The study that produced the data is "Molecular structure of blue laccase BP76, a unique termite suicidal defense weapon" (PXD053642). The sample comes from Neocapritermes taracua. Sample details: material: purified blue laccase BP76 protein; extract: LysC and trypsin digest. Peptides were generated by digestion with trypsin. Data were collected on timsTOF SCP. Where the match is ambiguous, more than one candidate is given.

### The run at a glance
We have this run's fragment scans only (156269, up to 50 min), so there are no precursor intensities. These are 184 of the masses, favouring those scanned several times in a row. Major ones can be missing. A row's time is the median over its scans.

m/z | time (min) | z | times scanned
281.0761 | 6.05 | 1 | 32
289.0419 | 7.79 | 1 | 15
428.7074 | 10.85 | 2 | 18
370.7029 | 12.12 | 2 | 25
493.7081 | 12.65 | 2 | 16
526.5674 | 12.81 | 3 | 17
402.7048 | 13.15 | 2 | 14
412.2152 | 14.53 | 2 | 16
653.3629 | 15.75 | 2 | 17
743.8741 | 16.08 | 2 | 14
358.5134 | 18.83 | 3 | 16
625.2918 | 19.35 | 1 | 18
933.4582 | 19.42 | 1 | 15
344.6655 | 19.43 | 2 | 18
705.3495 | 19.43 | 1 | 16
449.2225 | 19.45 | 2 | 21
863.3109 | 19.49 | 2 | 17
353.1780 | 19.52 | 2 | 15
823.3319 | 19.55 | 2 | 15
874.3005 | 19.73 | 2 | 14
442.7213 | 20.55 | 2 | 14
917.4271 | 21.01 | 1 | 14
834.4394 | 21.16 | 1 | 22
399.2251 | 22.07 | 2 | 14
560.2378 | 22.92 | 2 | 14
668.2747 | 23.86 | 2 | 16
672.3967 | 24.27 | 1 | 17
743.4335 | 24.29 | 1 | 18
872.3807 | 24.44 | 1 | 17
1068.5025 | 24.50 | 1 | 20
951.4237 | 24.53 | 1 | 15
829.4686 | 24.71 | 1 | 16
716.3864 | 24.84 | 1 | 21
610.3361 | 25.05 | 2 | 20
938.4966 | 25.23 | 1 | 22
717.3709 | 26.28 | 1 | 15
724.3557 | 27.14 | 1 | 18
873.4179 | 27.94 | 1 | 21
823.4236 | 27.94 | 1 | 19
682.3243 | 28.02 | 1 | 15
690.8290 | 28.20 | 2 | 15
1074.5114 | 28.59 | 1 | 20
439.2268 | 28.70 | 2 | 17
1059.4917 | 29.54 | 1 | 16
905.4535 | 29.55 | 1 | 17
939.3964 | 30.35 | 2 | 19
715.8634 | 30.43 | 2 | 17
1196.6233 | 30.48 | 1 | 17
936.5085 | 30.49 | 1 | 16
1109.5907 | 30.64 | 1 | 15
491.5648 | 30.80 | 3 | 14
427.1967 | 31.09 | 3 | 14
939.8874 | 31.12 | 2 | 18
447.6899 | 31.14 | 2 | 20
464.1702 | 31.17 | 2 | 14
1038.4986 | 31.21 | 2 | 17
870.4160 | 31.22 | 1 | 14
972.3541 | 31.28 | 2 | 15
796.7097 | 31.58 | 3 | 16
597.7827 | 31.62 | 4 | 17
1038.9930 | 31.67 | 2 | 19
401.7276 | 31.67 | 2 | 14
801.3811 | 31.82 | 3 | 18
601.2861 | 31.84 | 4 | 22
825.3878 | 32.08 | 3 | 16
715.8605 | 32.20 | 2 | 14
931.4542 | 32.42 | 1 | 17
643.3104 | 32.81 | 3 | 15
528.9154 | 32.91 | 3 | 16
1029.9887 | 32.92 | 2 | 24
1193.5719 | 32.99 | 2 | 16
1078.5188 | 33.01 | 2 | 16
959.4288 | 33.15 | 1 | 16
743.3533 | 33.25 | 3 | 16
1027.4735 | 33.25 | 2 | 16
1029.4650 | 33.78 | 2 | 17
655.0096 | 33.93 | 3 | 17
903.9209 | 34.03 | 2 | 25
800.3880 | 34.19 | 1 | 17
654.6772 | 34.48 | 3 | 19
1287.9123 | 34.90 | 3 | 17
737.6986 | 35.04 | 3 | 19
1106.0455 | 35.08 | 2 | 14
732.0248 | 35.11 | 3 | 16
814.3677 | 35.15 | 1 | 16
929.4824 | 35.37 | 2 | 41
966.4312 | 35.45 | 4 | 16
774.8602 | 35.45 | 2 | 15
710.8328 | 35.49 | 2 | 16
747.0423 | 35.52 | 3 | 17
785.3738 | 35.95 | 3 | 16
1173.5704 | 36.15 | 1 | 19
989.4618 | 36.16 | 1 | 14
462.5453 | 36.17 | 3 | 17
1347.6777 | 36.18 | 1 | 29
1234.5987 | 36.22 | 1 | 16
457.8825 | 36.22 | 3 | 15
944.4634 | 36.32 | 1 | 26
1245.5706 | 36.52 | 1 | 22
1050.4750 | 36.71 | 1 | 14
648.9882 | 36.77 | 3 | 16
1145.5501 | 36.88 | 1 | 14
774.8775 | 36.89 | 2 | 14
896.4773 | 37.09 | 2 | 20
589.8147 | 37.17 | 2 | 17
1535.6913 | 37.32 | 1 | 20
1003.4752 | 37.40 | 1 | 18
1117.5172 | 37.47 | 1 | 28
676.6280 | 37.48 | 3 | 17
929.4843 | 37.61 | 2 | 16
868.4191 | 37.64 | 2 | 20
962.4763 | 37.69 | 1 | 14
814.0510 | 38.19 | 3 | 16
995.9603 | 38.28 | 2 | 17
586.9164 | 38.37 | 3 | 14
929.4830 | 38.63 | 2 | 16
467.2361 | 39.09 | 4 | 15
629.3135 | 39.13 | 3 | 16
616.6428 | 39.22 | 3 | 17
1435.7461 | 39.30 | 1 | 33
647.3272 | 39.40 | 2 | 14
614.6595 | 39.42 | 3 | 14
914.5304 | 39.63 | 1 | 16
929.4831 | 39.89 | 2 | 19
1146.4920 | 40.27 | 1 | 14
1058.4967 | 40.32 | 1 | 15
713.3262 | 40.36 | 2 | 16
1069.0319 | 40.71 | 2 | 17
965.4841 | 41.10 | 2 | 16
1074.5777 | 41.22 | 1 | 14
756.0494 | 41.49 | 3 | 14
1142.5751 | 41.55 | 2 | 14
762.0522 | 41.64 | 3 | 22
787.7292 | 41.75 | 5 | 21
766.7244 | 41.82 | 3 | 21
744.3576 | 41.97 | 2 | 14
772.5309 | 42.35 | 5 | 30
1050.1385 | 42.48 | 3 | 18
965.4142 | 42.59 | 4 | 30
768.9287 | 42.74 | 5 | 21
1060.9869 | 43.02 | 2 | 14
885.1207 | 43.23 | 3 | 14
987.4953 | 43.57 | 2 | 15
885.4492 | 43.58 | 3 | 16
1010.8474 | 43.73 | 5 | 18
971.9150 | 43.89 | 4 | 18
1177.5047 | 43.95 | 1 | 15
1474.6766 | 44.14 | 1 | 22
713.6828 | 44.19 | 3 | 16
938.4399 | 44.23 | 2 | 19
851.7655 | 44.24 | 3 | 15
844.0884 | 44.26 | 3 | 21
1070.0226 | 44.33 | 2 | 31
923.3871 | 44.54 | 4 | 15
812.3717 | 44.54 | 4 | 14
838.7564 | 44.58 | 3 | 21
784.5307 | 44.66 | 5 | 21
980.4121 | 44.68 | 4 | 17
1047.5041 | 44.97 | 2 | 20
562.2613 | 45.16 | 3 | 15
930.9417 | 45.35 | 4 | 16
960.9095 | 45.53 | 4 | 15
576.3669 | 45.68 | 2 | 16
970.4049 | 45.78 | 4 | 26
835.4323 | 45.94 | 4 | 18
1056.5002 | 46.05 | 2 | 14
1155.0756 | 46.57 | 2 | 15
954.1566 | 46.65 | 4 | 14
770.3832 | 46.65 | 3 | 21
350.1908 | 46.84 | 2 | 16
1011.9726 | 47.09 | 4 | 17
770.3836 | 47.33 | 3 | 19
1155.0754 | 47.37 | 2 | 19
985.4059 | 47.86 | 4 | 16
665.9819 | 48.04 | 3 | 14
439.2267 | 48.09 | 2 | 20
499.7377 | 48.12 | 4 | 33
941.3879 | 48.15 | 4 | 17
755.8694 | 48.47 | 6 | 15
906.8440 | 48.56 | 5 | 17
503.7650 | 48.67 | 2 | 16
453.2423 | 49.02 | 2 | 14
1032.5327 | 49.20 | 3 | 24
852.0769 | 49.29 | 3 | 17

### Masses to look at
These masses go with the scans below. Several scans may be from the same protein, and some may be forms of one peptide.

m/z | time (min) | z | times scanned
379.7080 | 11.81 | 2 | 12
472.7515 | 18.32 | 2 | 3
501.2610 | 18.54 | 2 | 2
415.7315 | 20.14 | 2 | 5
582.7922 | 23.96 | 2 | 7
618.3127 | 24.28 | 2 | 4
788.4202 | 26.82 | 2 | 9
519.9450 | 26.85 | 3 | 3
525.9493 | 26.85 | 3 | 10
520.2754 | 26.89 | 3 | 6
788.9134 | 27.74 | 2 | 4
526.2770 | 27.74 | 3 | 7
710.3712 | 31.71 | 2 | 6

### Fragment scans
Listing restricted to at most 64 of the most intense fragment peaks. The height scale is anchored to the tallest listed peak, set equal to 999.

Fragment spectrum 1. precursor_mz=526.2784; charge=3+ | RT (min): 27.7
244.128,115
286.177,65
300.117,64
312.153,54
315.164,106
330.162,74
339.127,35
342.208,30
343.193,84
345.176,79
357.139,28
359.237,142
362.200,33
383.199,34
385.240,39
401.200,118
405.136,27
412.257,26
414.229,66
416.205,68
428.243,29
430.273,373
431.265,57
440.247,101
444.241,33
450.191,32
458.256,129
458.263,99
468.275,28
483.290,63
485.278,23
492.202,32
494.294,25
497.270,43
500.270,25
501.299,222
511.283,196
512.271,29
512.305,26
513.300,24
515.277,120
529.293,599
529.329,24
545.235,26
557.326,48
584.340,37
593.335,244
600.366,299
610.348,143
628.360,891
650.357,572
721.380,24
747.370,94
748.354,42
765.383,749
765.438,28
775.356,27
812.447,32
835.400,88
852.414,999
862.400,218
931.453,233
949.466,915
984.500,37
Proposed peptides:
1) KDTIAVPSN[Deamidated]GYAAIR	0.99
Protein: Laccase BP76 (A0A0S3AND7, Neocapritermes taracua)
Peak annotations:
359.237,y3 +AIR
430.273,y4 +A
593.335,y5 +Y
650.357,y6 +G
765.383,y7 +N[Deamidated]
383.199,y7++
852.414,y8 +S
949.466,y9 +P
244.128,b2 +KD
345.176,b3 +T
458.263,b4 +I
529.293,b5 +A
628.360,b6 +V
812.447,b8 +PS
984.500,b10 +N[Deamidated]G
342.208,y3-NH3
748.354,y7-NH3
835.400,y8-NH3
931.453,y9-H2O
440.247,b4-H2O
511.283,b5-H2O
512.271,b5-NH3
610.348,b6-H2O
501.299,a5
600.366,a6
300.117,int. PSN[Deamidated]
312.153,int. DTI-H2O
330.162,int. DTI
357.139,int. PSN[Deamidated]G
385.240,int. TIAV
401.200,int. DTIA

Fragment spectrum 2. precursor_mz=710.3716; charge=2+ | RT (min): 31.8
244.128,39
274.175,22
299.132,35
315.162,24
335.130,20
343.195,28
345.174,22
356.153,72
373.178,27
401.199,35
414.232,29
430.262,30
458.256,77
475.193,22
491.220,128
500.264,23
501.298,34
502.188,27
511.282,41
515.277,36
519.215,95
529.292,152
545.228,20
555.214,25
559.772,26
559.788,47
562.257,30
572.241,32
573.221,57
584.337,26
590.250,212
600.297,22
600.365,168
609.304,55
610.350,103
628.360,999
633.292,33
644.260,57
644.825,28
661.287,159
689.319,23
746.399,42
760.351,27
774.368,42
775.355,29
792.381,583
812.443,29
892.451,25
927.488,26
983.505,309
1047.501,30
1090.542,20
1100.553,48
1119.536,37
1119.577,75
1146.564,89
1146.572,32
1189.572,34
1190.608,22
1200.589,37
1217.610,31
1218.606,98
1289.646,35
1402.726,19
Against scan 1, this peptide measures about 157.08 Da lighter. Shared peaks include scan 1's b2, b3, b4, b5, b6 and b8. Moved by the same mass: that scan's y9 to 792.381 (y8 here).
Proposed peptides:
1) KDTIAVPSNGYAAI	0.99
Protein: Laccase BP76 (A0A0S3AND7, Neocapritermes taracua)
Peak annotations:
274.175,y3 +AAI
792.381,y8
244.128,b2 +KD
345.174,b3 +T
458.256,b4 +I
529.292,b5 +A
628.360,b6 +V
812.443,b8 +PS
983.505,b10 +NG
1146.572,b11 +Y
1217.610,b12 +A
609.304,b12++
644.825,b13++ +A
774.368,y8-H2O
775.355,y8-NH3
511.282,b5-H2O
610.350,b6-H2O
1200.589,b12-NH3
600.297,b12-H2O++
430.262,a4
501.298,a5
600.365,a6
299.132,int. PSN
335.130,int. NGY
356.153,int. PSNG
401.199,int. DTIA
519.215,int. PSNGY
590.250,int. PSNGYA

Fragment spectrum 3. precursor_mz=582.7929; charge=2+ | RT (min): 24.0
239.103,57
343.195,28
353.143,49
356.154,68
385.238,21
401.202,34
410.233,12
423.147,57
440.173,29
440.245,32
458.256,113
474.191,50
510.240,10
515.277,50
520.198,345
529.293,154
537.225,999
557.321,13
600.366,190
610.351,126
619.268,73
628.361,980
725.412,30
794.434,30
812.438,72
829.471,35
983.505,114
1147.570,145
Relative to scan 2, the neutral mass is about 255.16 Da lighter. Recurring here: that scan's b4, b5, b6, b8 and b10. Moved by the same mass: that scan's y8 to 537.225 (y5 here).
Proposed peptides:
1) KDTIAVPSNGY	0.99
Protein: Laccase BP76 (A0A0S3AND7, Neocapritermes taracua)
Peak annotations:
239.103,y2 +GY
353.143,y3 +N
440.173,y4 +S
537.225,y5 +P
458.256,b4
529.293,b5 +A
628.361,b6 +V
725.412,b7 +P
812.438,b8 +S
983.505,b10 +NG
423.147,y4-NH3
520.198,y5-NH3
619.268,y6-NH3
440.245,b4-H2O
610.351,b6-H2O
794.434,b8-H2O
600.366,a6
356.154,int. PSNG
385.238,int. TIAV
401.202,int. DTIA

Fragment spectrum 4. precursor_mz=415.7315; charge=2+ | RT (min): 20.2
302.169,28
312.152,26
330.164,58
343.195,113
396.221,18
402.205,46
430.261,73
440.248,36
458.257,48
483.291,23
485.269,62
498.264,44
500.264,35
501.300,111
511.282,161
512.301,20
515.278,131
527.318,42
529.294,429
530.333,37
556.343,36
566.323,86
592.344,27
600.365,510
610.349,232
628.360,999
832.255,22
Proposed peptides:
1) KDTIAVPS	0.35
Protein: Laccase BP76 (A0A0S3AND7, Neocapritermes taracua), if the peptide is right
Peak annotations:
302.169,y3 +VPS
458.257,b4
529.294,b5 +A
628.360,b6 +V
440.248,b4-H2O
511.282,b5-H2O
610.349,b6-H2O
501.300,a5
330.164,int. DTI

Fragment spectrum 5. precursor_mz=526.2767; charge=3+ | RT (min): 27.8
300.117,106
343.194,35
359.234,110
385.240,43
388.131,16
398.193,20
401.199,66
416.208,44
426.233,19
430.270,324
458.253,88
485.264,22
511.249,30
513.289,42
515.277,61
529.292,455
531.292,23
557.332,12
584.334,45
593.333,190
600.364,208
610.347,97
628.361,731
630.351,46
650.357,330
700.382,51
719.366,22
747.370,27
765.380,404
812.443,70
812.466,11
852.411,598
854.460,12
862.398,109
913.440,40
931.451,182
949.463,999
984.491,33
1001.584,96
Same precursor as scan 1 and at about the same time. Recurring here: scan 1's b10, y3, y4, y5, y6, y7, y8 and y9.
Proposed peptides:
1) KDTIAVPSN[Deamidated]GYAAIR	0.99
Protein: Laccase BP76 (A0A0S3AND7, Neocapritermes taracua)
Peak annotations:
359.234,y3 +AIR
430.270,y4 +A
593.333,y5 +Y
650.357,y6 +G
765.380,y7 +N[Deamidated]
852.411,y8 +S
949.463,y9 +P
458.253,b4
529.292,b5 +A
628.361,b6 +V
812.443,b8 +PS
984.491,b10 +N[Deamidated]G
931.451,y9-H2O
610.347,b6-H2O
600.364,a6
300.117,int. PSN[Deamidated]
385.240,int. TIAV
401.199,int. DTIA

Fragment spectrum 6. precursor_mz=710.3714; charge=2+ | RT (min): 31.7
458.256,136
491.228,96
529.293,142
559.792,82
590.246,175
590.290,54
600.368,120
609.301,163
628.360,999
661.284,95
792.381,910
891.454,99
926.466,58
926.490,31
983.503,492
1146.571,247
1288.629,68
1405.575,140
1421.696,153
Same precursor as scan 2 and at about the same time. Shared peaks include that scan's b4, b5, b6, b10, b11, b12++ and y8.
Proposed peptides:
1) KDTIAVPSNGYAAI	0.99
Protein: Laccase BP76 (A0A0S3AND7, Neocapritermes taracua)
Peak annotations:
792.381,y8
891.454,y9 +V
458.256,b4
529.293,b5 +A
628.360,b6 +V
926.490,b9 +PSN
983.503,b10 +G
1146.571,b11 +Y
609.301,b12++ +A
1288.629,b13 +A
600.368,a6

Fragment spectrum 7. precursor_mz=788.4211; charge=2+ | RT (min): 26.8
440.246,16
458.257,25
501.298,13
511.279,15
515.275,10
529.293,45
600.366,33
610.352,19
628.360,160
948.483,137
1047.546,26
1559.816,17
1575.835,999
Compared with scan 5, this peptide measures about 0.98 Da lighter. The peaks in common include scan 5's b4, b5 and b6. Moved by the same mass: scan 5's y9 to 948.483.
Proposed peptides:
1) KDTIAVPSNGYAAIR	0.60
Protein: Laccase BP76 (A0A0S3AND7, Neocapritermes taracua), if the peptide is right
Peak annotations:
948.483,y9
1047.546,y10 +V
458.257,b4
529.293,b5 +A
628.360,b6 +V
515.275,y10-H2O++
440.246,b4-H2O
511.279,b5-H2O
610.352,b6-H2O
501.298,a5
600.366,a6
1575.835,p

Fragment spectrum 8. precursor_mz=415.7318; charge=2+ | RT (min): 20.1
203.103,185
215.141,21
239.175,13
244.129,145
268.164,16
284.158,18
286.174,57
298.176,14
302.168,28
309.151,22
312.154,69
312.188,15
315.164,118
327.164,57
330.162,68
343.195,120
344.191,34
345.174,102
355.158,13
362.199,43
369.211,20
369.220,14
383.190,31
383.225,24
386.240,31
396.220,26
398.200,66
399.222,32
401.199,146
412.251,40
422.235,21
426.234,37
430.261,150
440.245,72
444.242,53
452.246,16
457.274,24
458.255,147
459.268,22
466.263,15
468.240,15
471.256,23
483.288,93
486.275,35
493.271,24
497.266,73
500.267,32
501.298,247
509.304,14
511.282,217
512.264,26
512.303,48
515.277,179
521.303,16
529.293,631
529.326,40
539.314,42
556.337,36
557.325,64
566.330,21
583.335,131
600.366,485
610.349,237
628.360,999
Relative to scan 3, this peptide measures about 334.12 Da lighter. Recurring here: that scan's b4, b5 and b6. Moved by the same mass: scan 3's y5 to 203.103 (y2 here).
Proposed peptides:
1) KDTIAVPS	0.95
Protein: Laccase BP76 (A0A0S3AND7, Neocapritermes taracua)
Peak annotations:
203.103,y2 +PS
302.168,y3 +V
244.129,b2 +KD
345.174,b3 +T
458.255,b4 +I
529.293,b5 +A
628.360,b6 +V
284.158,y3-H2O
327.164,b3-H2O
440.245,b4-H2O
511.282,b5-H2O
512.264,b5-NH3
610.349,b6-H2O
430.261,a4
501.298,a5
600.366,a6
268.164,int. AVP
286.174,int. TIA
312.154,int. DTI-H2O
330.162,int. DTI
401.199,int. DTIA

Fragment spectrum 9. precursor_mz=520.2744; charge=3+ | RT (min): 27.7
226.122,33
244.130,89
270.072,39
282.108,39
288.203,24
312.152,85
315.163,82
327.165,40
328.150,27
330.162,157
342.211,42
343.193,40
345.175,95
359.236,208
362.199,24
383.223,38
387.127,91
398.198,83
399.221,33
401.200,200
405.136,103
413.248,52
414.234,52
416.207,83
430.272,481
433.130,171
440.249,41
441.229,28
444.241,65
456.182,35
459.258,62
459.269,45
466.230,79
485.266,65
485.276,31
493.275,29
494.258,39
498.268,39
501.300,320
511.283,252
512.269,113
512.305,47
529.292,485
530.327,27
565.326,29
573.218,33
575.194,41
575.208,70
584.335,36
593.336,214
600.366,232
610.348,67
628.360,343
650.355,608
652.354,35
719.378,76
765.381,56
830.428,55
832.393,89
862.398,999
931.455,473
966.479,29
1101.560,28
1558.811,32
Relative to scan 5, the neutral mass is about 18.01 Da lighter. Recurring here: that scan's b5, b6, y3, y4, y5 and y6. Shifted by that mass: scan 5's b10 to 966.479, y9 to 931.455.
Proposed peptides:
1) KDTIAVPSN[Ammonia-loss]GYAAIR	0.70
Protein: Laccase BP76 (A0A0S3AND7, Neocapritermes taracua), if the peptide is right
Peak annotations:
288.203,y2 +IR
359.236,y3 +A
430.272,y4 +A
593.336,y5 +Y
650.355,y6 +G
931.455,y9 +PSN[Ammonia-loss]
466.230,y9++
1101.560,y11 +AV
244.130,b2 +KD
345.175,b3 +T
529.292,b5 +IA
628.360,b6 +V
966.479,b10
342.211,y3-NH3
413.248,y4-NH3
327.165,b3-H2O
328.150,b3-NH3
440.249,b4-H2O
441.229,b4-NH3
511.283,b5-H2O
512.269,b5-NH3
610.348,b6-H2O
501.300,a5
600.366,a6
1558.811,p
282.108,int. PSN[Ammonia-loss]
312.152,int. DTI-H2O
330.162,int. DTI
401.200,int. DTIA
405.136,int. SN[Ammonia-loss]GY

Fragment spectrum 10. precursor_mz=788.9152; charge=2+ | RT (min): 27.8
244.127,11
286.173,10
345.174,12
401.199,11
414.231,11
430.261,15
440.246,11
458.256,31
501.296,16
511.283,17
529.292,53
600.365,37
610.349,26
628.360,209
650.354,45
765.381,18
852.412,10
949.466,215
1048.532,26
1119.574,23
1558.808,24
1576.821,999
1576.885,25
The same neutral mass as scan 1, at another charge and at about the same time. Recurring here: that scan's b3, b4, b5, b6, y6, y7, y8 and y9.
Proposed peptides:
1) KDTIAVPSN[Deamidated]GYAAIR	0.98
Protein: Laccase BP76 (A0A0S3AND7, Neocapritermes taracua)
Peak annotations:
650.354,y6
765.381,y7 +N[Deamidated]
852.412,y8 +S
949.466,y9 +P
1048.532,y10 +V
1119.574,y11 +A
244.127,b2 +KD
345.174,b3 +T
458.256,b4 +I
529.292,b5 +A
628.360,b6 +V
440.246,b4-H2O
511.283,b5-H2O
610.349,b6-H2O
430.261,a4
501.296,a5
600.365,a6
1576.821,p
286.173,int. TIA
401.199,int. DTIA

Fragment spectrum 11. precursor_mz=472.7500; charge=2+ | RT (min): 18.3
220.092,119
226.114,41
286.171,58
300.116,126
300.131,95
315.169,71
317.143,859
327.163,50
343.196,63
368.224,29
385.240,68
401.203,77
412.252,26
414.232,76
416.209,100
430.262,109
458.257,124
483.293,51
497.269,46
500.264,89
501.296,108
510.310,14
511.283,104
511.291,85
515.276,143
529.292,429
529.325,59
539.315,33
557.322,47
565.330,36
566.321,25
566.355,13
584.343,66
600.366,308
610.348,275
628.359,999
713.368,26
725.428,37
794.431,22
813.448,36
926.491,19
Against scan 8, this peptide measures about 114.04 Da heavier. The peaks in common include that scan's b4, b5 and b6. Shifted by that mass: that scan's y2 to 317.143 (y3 here), y3 to 416.209 (y4 here).
Proposed peptides:
1) KDTIAVPSN	0.99
Protein: Laccase BP76 (A0A0S3AND7, Neocapritermes taracua)
Peak annotations:
220.092,y2 +SN
317.143,y3 +P
416.209,y4 +V
458.257,b4
529.292,b5 +A
628.359,b6 +V
300.116,y3-NH3
226.114,b2-H2O
327.163,b3-H2O
511.291,b5-H2O
610.348,b6-H2O
794.431,b8-H2O
430.262,a4
501.296,a5
600.366,a6
286.171,int. TIA
385.240,int. TIAV
401.203,int. DTIA

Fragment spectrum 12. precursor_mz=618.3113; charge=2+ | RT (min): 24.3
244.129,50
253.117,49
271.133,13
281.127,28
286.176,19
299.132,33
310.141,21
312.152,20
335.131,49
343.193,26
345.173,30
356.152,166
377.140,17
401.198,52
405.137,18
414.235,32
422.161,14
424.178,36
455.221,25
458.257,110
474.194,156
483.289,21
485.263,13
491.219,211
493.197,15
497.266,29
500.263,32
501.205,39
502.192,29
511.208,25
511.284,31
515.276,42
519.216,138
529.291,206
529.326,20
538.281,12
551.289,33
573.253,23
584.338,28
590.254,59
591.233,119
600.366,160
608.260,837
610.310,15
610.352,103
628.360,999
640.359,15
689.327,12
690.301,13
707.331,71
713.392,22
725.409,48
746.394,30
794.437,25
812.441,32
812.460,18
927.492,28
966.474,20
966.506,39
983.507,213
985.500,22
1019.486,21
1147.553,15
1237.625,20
Against scan 3, the neutral mass is about 71.04 Da heavier. Shared peaks include that scan's b4, b5, b6, b7, b8 and b10. Shifted by that mass: that scan's y2 to 310.141 (y3 here), y3 to 424.178 (y4 here), y4 to 511.208 (y5 here), y5 to 608.260 (y6 here).
Proposed peptides:
1) KDTIAVPSNGYA	0.99
Protein: Laccase BP76 (A0A0S3AND7, Neocapritermes taracua)
Peak annotations:
253.117,y2 +YA
310.141,y3 +G
424.178,y4 +N
511.208,y5 +S
608.260,y6 +P
707.331,y7 +V
244.129,b2 +KD
345.173,b3 +T
458.257,b4 +I
529.291,b5 +A
628.360,b6 +V
725.409,b7 +P
812.441,b8 +S
983.507,b10 +NG
493.197,y5-H2O
590.254,y6-H2O
591.233,y6-NH3
689.327,y7-H2O
690.301,y7-NH3
511.284,b5-H2O
610.352,b6-H2O
794.437,b8-H2O
966.474,b10-NH3
600.366,a6
299.132,int. PSN
335.131,int. NGY
356.152,int. PSNG
401.198,int. DTIA
422.161,int. SNGY
519.216,int. PSNGY

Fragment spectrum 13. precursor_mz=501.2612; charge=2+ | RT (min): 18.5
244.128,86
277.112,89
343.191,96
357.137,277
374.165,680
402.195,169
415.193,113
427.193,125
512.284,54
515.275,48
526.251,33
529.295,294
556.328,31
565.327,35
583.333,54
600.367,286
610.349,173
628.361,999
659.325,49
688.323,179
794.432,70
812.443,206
Against scan 11, the neutral mass is about 57.02 Da heavier. Shared peaks include that scan's b5 and b6. Shifted by that mass: scan 11's y2 to 277.112 (y3 here), y3 to 374.165 (y4 here).
Proposed peptides:
1) KDTIAVPSNG	0.99
Protein: Laccase BP76 (A0A0S3AND7, Neocapritermes taracua)
Peak annotations:
277.112,y3 +SNG
374.165,y4 +P
244.128,b2 +KD
529.295,b5 +TIA
628.361,b6 +V
812.443,b8 +PS
357.137,y4-NH3
526.251,y6-H2O
610.349,b6-H2O
794.432,b8-H2O
600.367,a6

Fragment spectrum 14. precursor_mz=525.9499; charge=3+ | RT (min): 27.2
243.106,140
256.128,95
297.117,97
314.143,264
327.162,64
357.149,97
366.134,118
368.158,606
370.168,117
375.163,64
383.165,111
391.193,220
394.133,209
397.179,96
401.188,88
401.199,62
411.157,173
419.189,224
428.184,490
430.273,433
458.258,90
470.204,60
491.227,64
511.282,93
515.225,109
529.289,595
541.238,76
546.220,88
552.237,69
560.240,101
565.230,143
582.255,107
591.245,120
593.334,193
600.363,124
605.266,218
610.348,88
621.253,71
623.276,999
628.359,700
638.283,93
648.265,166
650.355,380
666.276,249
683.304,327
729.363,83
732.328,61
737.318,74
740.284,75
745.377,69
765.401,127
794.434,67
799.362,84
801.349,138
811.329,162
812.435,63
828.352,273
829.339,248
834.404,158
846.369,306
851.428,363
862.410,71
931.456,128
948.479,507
Against scan 5, this peptide measures about 0.98 Da lighter. The peaks in common include scan 5's b4, b5, b6, b8, y4, y5 and y6. Shifted by that mass: that scan's y8 to 851.428, y9 to 948.479.
Proposed peptides:
1) KDTIAVPSNGYAAIR	0.99
Protein: Laccase BP76 (A0A0S3AND7, Neocapritermes taracua)
Peak annotations:
430.273,y4
593.334,y5 +Y
650.355,y6 +G
851.428,y8 +SN
948.479,y9 +P
458.258,b4
529.289,b5 +A
628.359,b6 +V
812.435,b8 +PS
834.404,y8-NH3
931.456,y9-NH3
327.162,b3-H2O
511.282,b5-H2O
610.348,b6-H2O
794.434,b8-H2O
600.363,a6
401.199,int. DTIA

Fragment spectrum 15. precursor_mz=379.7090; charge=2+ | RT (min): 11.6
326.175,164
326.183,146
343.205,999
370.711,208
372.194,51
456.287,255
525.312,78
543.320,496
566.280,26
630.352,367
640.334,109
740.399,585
Proposed peptides:
1) QSSLPAR	0.99
Protein: Laccase BP76 (A0A0S3AND7, Neocapritermes taracua)
Peak annotations:
343.205,y3 +PAR
456.287,y4 +L
543.320,y5 +S
630.352,y6 +S
326.183,y3-NH3
525.312,y5-H2O
370.711,p-H2O++

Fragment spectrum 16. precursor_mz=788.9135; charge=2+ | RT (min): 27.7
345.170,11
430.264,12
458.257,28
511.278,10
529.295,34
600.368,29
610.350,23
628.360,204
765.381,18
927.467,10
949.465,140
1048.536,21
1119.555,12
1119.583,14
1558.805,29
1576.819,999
Same neutral mass as scan 1, in a different charge state and at about the same time. The peaks in common include scan 1's b3, b4, b5, b6, y7 and y9.
Proposed peptides:
1) KDTIAVPSN[Deamidated]GYAAIR	0.90
Protein: Laccase BP76 (A0A0S3AND7, Neocapritermes taracua)
Peak annotations:
765.381,y7
949.465,y9 +PS
1048.536,y10 +V
1119.555,y11 +A
345.170,b3 +KDT
458.257,b4 +I
529.295,b5 +A
628.360,b6 +V
927.467,b9 +PSN[Deamidated]
511.278,b5-H2O
610.350,b6-H2O
430.264,a4
600.368,a6
1576.819,p

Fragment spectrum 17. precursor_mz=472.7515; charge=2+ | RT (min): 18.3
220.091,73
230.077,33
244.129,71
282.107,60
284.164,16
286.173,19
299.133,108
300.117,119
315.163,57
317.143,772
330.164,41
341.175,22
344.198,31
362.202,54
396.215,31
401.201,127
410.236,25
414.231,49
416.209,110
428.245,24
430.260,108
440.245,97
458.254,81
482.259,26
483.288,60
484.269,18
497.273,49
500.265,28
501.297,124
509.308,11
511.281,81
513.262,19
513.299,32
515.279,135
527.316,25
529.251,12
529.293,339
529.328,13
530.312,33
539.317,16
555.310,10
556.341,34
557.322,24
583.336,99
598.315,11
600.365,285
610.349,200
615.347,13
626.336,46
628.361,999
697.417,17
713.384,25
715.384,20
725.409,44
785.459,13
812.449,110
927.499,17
Same precursor as scan 11 and at about the same time. The peaks in common include that scan's b4, b5, b6, y2, y3 and y4.
Proposed peptides:
1) KDTIAVPSN	0.99
Protein: Laccase BP76 (A0A0S3AND7, Neocapritermes taracua)
Peak annotations:
220.091,y2 +SN
317.143,y3 +P
416.209,y4 +V
244.129,b2 +KD
458.254,b4 +TI
529.293,b5 +A
628.361,b6 +V
725.409,b7 +P
812.449,b8 +S
299.133,y3-H2O
300.117,y3-NH3
440.245,b4-H2O
511.281,b5-H2O
610.349,b6-H2O
430.260,a4
501.297,a5
600.365,a6
697.417,a7
286.173,int. TIA
330.164,int. DTI
401.201,int. DTIA

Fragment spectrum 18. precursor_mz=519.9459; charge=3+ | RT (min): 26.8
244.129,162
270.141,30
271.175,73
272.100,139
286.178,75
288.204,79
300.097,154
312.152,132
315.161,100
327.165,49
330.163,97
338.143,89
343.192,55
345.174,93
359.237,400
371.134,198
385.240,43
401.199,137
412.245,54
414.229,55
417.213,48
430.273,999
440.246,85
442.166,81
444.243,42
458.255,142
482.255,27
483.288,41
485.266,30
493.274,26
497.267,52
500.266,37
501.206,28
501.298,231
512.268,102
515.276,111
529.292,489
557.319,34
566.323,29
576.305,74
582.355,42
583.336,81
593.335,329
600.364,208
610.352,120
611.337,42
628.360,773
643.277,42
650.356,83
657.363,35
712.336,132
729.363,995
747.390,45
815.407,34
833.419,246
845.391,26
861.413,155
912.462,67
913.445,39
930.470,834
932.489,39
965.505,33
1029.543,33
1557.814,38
Compared with scan 14, the neutral mass is about 18.01 Da lighter. The peaks in common include scan 14's b4, b5, b6, y4, y5 and y6. Shifted by that mass: scan 14's y8 to 833.419, y9 to 930.470.
Proposed peptides:
1) KDTIAVPS[Dehydrated]NGYAAIR	0.75
Protein: Laccase BP76 (A0A0S3AND7, Neocapritermes taracua), if the peptide is right
Peak annotations:
288.204,y2 +IR
359.237,y3 +A
430.273,y4 +A
593.335,y5 +Y
650.356,y6 +G
833.419,y8 +S[Dehydrated]N
417.213,y8++
930.470,y9 +P
1029.543,y10 +V
515.276,y10++
244.129,b2 +KD
345.174,b3 +T
458.255,b4 +I
529.292,b5 +A
628.360,b6 +V
965.505,b10
271.175,y2-NH3
576.305,y5-NH3
815.407,y8-H2O
912.462,y9-H2O
913.445,y9-NH3
327.165,b3-H2O
440.246,b4-H2O
512.268,b5-NH3
610.352,b6-H2O
611.337,b6-NH3
501.298,a5
600.364,a6
1557.814,p
312.152,int. DTI-H2O
330.163,int. DTI
338.143,int. PS[Dehydrated]NG
385.240,int. TIAV
401.199,int. DTIA
501.206,int. PS[Dehydrated]NGY

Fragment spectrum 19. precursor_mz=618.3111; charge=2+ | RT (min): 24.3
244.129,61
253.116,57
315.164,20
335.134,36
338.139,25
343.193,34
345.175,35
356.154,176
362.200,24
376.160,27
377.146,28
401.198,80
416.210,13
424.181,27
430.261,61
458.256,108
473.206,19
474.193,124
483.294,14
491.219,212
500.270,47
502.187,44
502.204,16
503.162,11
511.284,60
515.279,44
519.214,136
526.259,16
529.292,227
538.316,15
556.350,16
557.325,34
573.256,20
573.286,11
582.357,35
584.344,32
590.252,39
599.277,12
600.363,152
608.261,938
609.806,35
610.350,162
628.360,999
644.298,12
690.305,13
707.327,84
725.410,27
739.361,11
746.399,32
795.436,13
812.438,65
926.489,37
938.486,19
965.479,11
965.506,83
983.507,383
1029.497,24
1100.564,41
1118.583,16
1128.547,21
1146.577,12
Same precursor as scan 12 and at about the same time. Recurring here: scan 12's b6, b7, b8, b10, y2, y4, y6 and y7.
Proposed peptides:
1) KDTIAVPSNGYA	0.99
Protein: Laccase BP76 (A0A0S3AND7, Neocapritermes taracua)
Peak annotations:
253.116,y2 +YA
424.181,y4 +NG
608.261,y6 +PS
707.327,y7 +V
244.129,b2 +KD
345.175,b3 +T
458.256,b4 +I
529.292,b5 +A
628.360,b6 +V
725.410,b7 +P
812.438,b8 +S
926.489,b9 +N
983.507,b10 +G
1146.577,b11 +Y
590.252,y6-H2O
690.305,y7-NH3
511.284,b5-H2O
610.350,b6-H2O
965.506,b10-H2O
1128.547,b11-H2O
430.261,a4
600.363,a6
609.806,p-NH3++
335.134,int. NGY
356.154,int. PSNG
401.198,int. DTIA
519.214,int. PSNGY

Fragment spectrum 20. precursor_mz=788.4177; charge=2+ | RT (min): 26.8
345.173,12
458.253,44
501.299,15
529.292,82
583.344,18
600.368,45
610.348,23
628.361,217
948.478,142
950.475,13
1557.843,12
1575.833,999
Same neutral mass as scan 14, in a different charge state and at about the same time. The peaks in common include that scan's b4, b5, b6 and y9.
Proposed peptides:
1) KDTIAVPSNGYAAIR	0.90
Protein: Laccase BP76 (A0A0S3AND7, Neocapritermes taracua)
Peak annotations:
948.478,y9
345.173,b3 +KDT
458.253,b4 +I
529.292,b5 +A
628.361,b6 +V
610.348,b6-H2O
501.299,a5
600.368,a6
1575.833,p

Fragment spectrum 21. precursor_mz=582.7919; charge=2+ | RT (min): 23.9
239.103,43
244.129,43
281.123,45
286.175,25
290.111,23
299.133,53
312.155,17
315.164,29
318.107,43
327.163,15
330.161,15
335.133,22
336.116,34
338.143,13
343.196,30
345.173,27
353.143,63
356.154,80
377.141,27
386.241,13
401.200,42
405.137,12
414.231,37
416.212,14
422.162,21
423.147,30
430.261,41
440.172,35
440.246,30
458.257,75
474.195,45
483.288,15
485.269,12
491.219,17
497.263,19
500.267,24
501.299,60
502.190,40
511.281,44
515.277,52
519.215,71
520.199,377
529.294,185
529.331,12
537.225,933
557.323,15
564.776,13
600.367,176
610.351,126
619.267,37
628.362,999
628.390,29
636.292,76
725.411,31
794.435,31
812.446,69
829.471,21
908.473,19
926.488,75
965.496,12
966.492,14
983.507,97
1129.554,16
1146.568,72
Same precursor as scan 3 and at about the same time. Shared peaks include scan 3's b6, b7, b8, b10, y2, y3, y4 and y5.
Proposed peptides:
1) KDTIAVPSNGY	0.99
Protein: Laccase BP76 (A0A0S3AND7, Neocapritermes taracua)
Peak annotations:
239.103,y2 +GY
353.143,y3 +N
440.172,y4 +S
537.225,y5 +P
636.292,y6 +V
244.129,b2 +KD
345.173,b3 +T
458.257,b4 +I
529.294,b5 +A
628.362,b6 +V
725.411,b7 +P
812.446,b8 +S
926.488,b9 +N
983.507,b10 +G
335.133,y3-H2O
336.116,y3-NH3
422.162,y4-H2O
423.147,y4-NH3
519.215,y5-H2O
520.199,y5-NH3
619.267,y6-NH3
327.163,b3-H2O
440.246,b4-H2O
511.281,b5-H2O
610.351,b6-H2O
794.435,b8-H2O
908.473,b9-H2O
965.496,b10-H2O
430.261,a4
501.299,a5
600.367,a6
281.123,int. PSN-H2O
286.175,int. TIA
299.133,int. PSN
312.155,int. DTI-H2O
330.161,int. DTI
356.154,int. PSNG
401.200,int. DTIA
966.492,b10-H2O M+1

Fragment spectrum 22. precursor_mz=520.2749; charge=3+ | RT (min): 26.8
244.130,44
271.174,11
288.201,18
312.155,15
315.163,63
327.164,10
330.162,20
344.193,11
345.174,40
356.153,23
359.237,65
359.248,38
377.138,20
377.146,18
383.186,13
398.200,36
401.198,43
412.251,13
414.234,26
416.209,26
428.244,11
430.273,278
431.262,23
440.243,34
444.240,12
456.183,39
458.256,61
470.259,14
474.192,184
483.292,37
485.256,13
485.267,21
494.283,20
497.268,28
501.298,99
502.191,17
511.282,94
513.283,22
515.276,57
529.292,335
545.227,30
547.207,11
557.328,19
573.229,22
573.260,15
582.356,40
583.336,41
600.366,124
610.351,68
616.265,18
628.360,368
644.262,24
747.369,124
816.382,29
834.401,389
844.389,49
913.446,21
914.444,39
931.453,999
Compared with scan 20, this peptide measures about 17.02 Da lighter. Shared peaks include that scan's b3, b4, b5 and b6. Shifted by that mass: that scan's y9 to 931.453.
Proposed peptides:
1) KDTIAVPSN[Ammonia-loss]GYAAIR	0.70
Protein: Laccase BP76 (A0A0S3AND7, Neocapritermes taracua), if the peptide is right
Peak annotations:
288.201,y2 +IR
359.237,y3 +A
430.273,y4 +A
747.369,y7 +N[Ammonia-loss]GY
834.401,y8 +S
931.453,y9 +P
244.130,b2 +KD
345.174,b3 +T
458.256,b4 +I
529.292,b5 +A
628.360,b6 +V
271.174,y2-NH3
913.446,y9-H2O
327.164,b3-H2O
440.243,b4-H2O
511.282,b5-H2O
610.351,b6-H2O
501.298,a5
600.366,a6
312.155,int. DTI-H2O
330.162,int. DTI
401.198,int. DTIA
502.191,int. PSN[Ammonia-loss]GY
573.229,int. PSN[Ammonia-loss]GYA

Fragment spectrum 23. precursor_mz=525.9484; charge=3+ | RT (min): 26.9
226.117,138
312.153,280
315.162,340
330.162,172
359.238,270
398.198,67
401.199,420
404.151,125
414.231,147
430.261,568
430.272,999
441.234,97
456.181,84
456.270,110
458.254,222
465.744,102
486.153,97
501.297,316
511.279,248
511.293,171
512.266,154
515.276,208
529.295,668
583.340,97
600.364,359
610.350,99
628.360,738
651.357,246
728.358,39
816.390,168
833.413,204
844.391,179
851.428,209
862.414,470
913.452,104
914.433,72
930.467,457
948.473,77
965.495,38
The same neutral mass as scan 20, in a different charge state and at about the same time. Shared peaks include scan 20's b4, b5, b6 and y9.
Proposed peptides:
1) KDTIAVPSNGYAAIR	0.90
Protein: Laccase BP76 (A0A0S3AND7, Neocapritermes taracua)
Peak annotations:
359.238,y3 +AIR
430.272,y4 +A
851.428,y8
948.473,y9 +P
458.254,b4
529.295,b5 +A
628.360,b6 +V
833.413,y8-H2O
930.467,y9-H2O
465.744,y9-H2O++
515.276,y10-H2O++
226.117,b2-H2O
441.234,b4-NH3
511.293,b5-H2O
512.266,b5-NH3
610.350,b6-H2O
965.495,b10-H2O
430.261,a4
501.297,a5
600.364,a6
312.153,int. DTI-H2O
330.162,int. DTI
398.198,int. VPSN
401.199,int. DTIA

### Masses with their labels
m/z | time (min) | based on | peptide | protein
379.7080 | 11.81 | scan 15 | QSSLPAR | Laccase BP76 (A0A0S3AND7)
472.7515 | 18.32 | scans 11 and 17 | KDTIAVPSN | Laccase BP76 (A0A0S3AND7)
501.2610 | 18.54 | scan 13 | KDTIAVPSNG | Laccase BP76 (A0A0S3AND7)
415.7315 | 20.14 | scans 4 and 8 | KDTIAVPS | Laccase BP76 (A0A0S3AND7)
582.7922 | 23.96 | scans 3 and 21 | KDTIAVPSNGY | Laccase BP76 (A0A0S3AND7)
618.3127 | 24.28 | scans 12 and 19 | KDTIAVPSNGYA | Laccase BP76 (A0A0S3AND7)
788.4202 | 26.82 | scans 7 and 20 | KDTIAVPSNGYAAIR | Laccase BP76 (A0A0S3AND7)
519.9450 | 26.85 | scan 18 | KDTIAVPS[Dehydrated]NGYAAIR (uncertain) | Laccase BP76 (A0A0S3AND7), if the peptide is right
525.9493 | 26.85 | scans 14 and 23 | KDTIAVPSNGYAAIR | Laccase BP76 (A0A0S3AND7)
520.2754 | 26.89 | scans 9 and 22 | KDTIAVPSN[Ammonia-loss]GYAAIR (uncertain) | Laccase BP76 (A0A0S3AND7), if the peptide is right
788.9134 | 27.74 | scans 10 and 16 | KDTIAVPSN[Deamidated]GYAAIR | Laccase BP76 (A0A0S3AND7)
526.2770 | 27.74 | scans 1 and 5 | KDTIAVPSN[Deamidated]GYAAIR | Laccase BP76 (A0A0S3AND7)
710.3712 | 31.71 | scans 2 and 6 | KDTIAVPSNGYAAI | Laccase BP76 (A0A0S3AND7)

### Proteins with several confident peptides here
- Scans 1, 2, 3, 5, 6, 8, 10, 11, 12, 13, 14, 15, 16, 17, 19, 20, 21 and 23: 8 peptides of Laccase BP76 (A0A0S3AND7, Neocapritermes taracua). These scans cover residues 580-601 of its 657 residues. Scans 4, 7, 9, 18 and 22 may belong here too.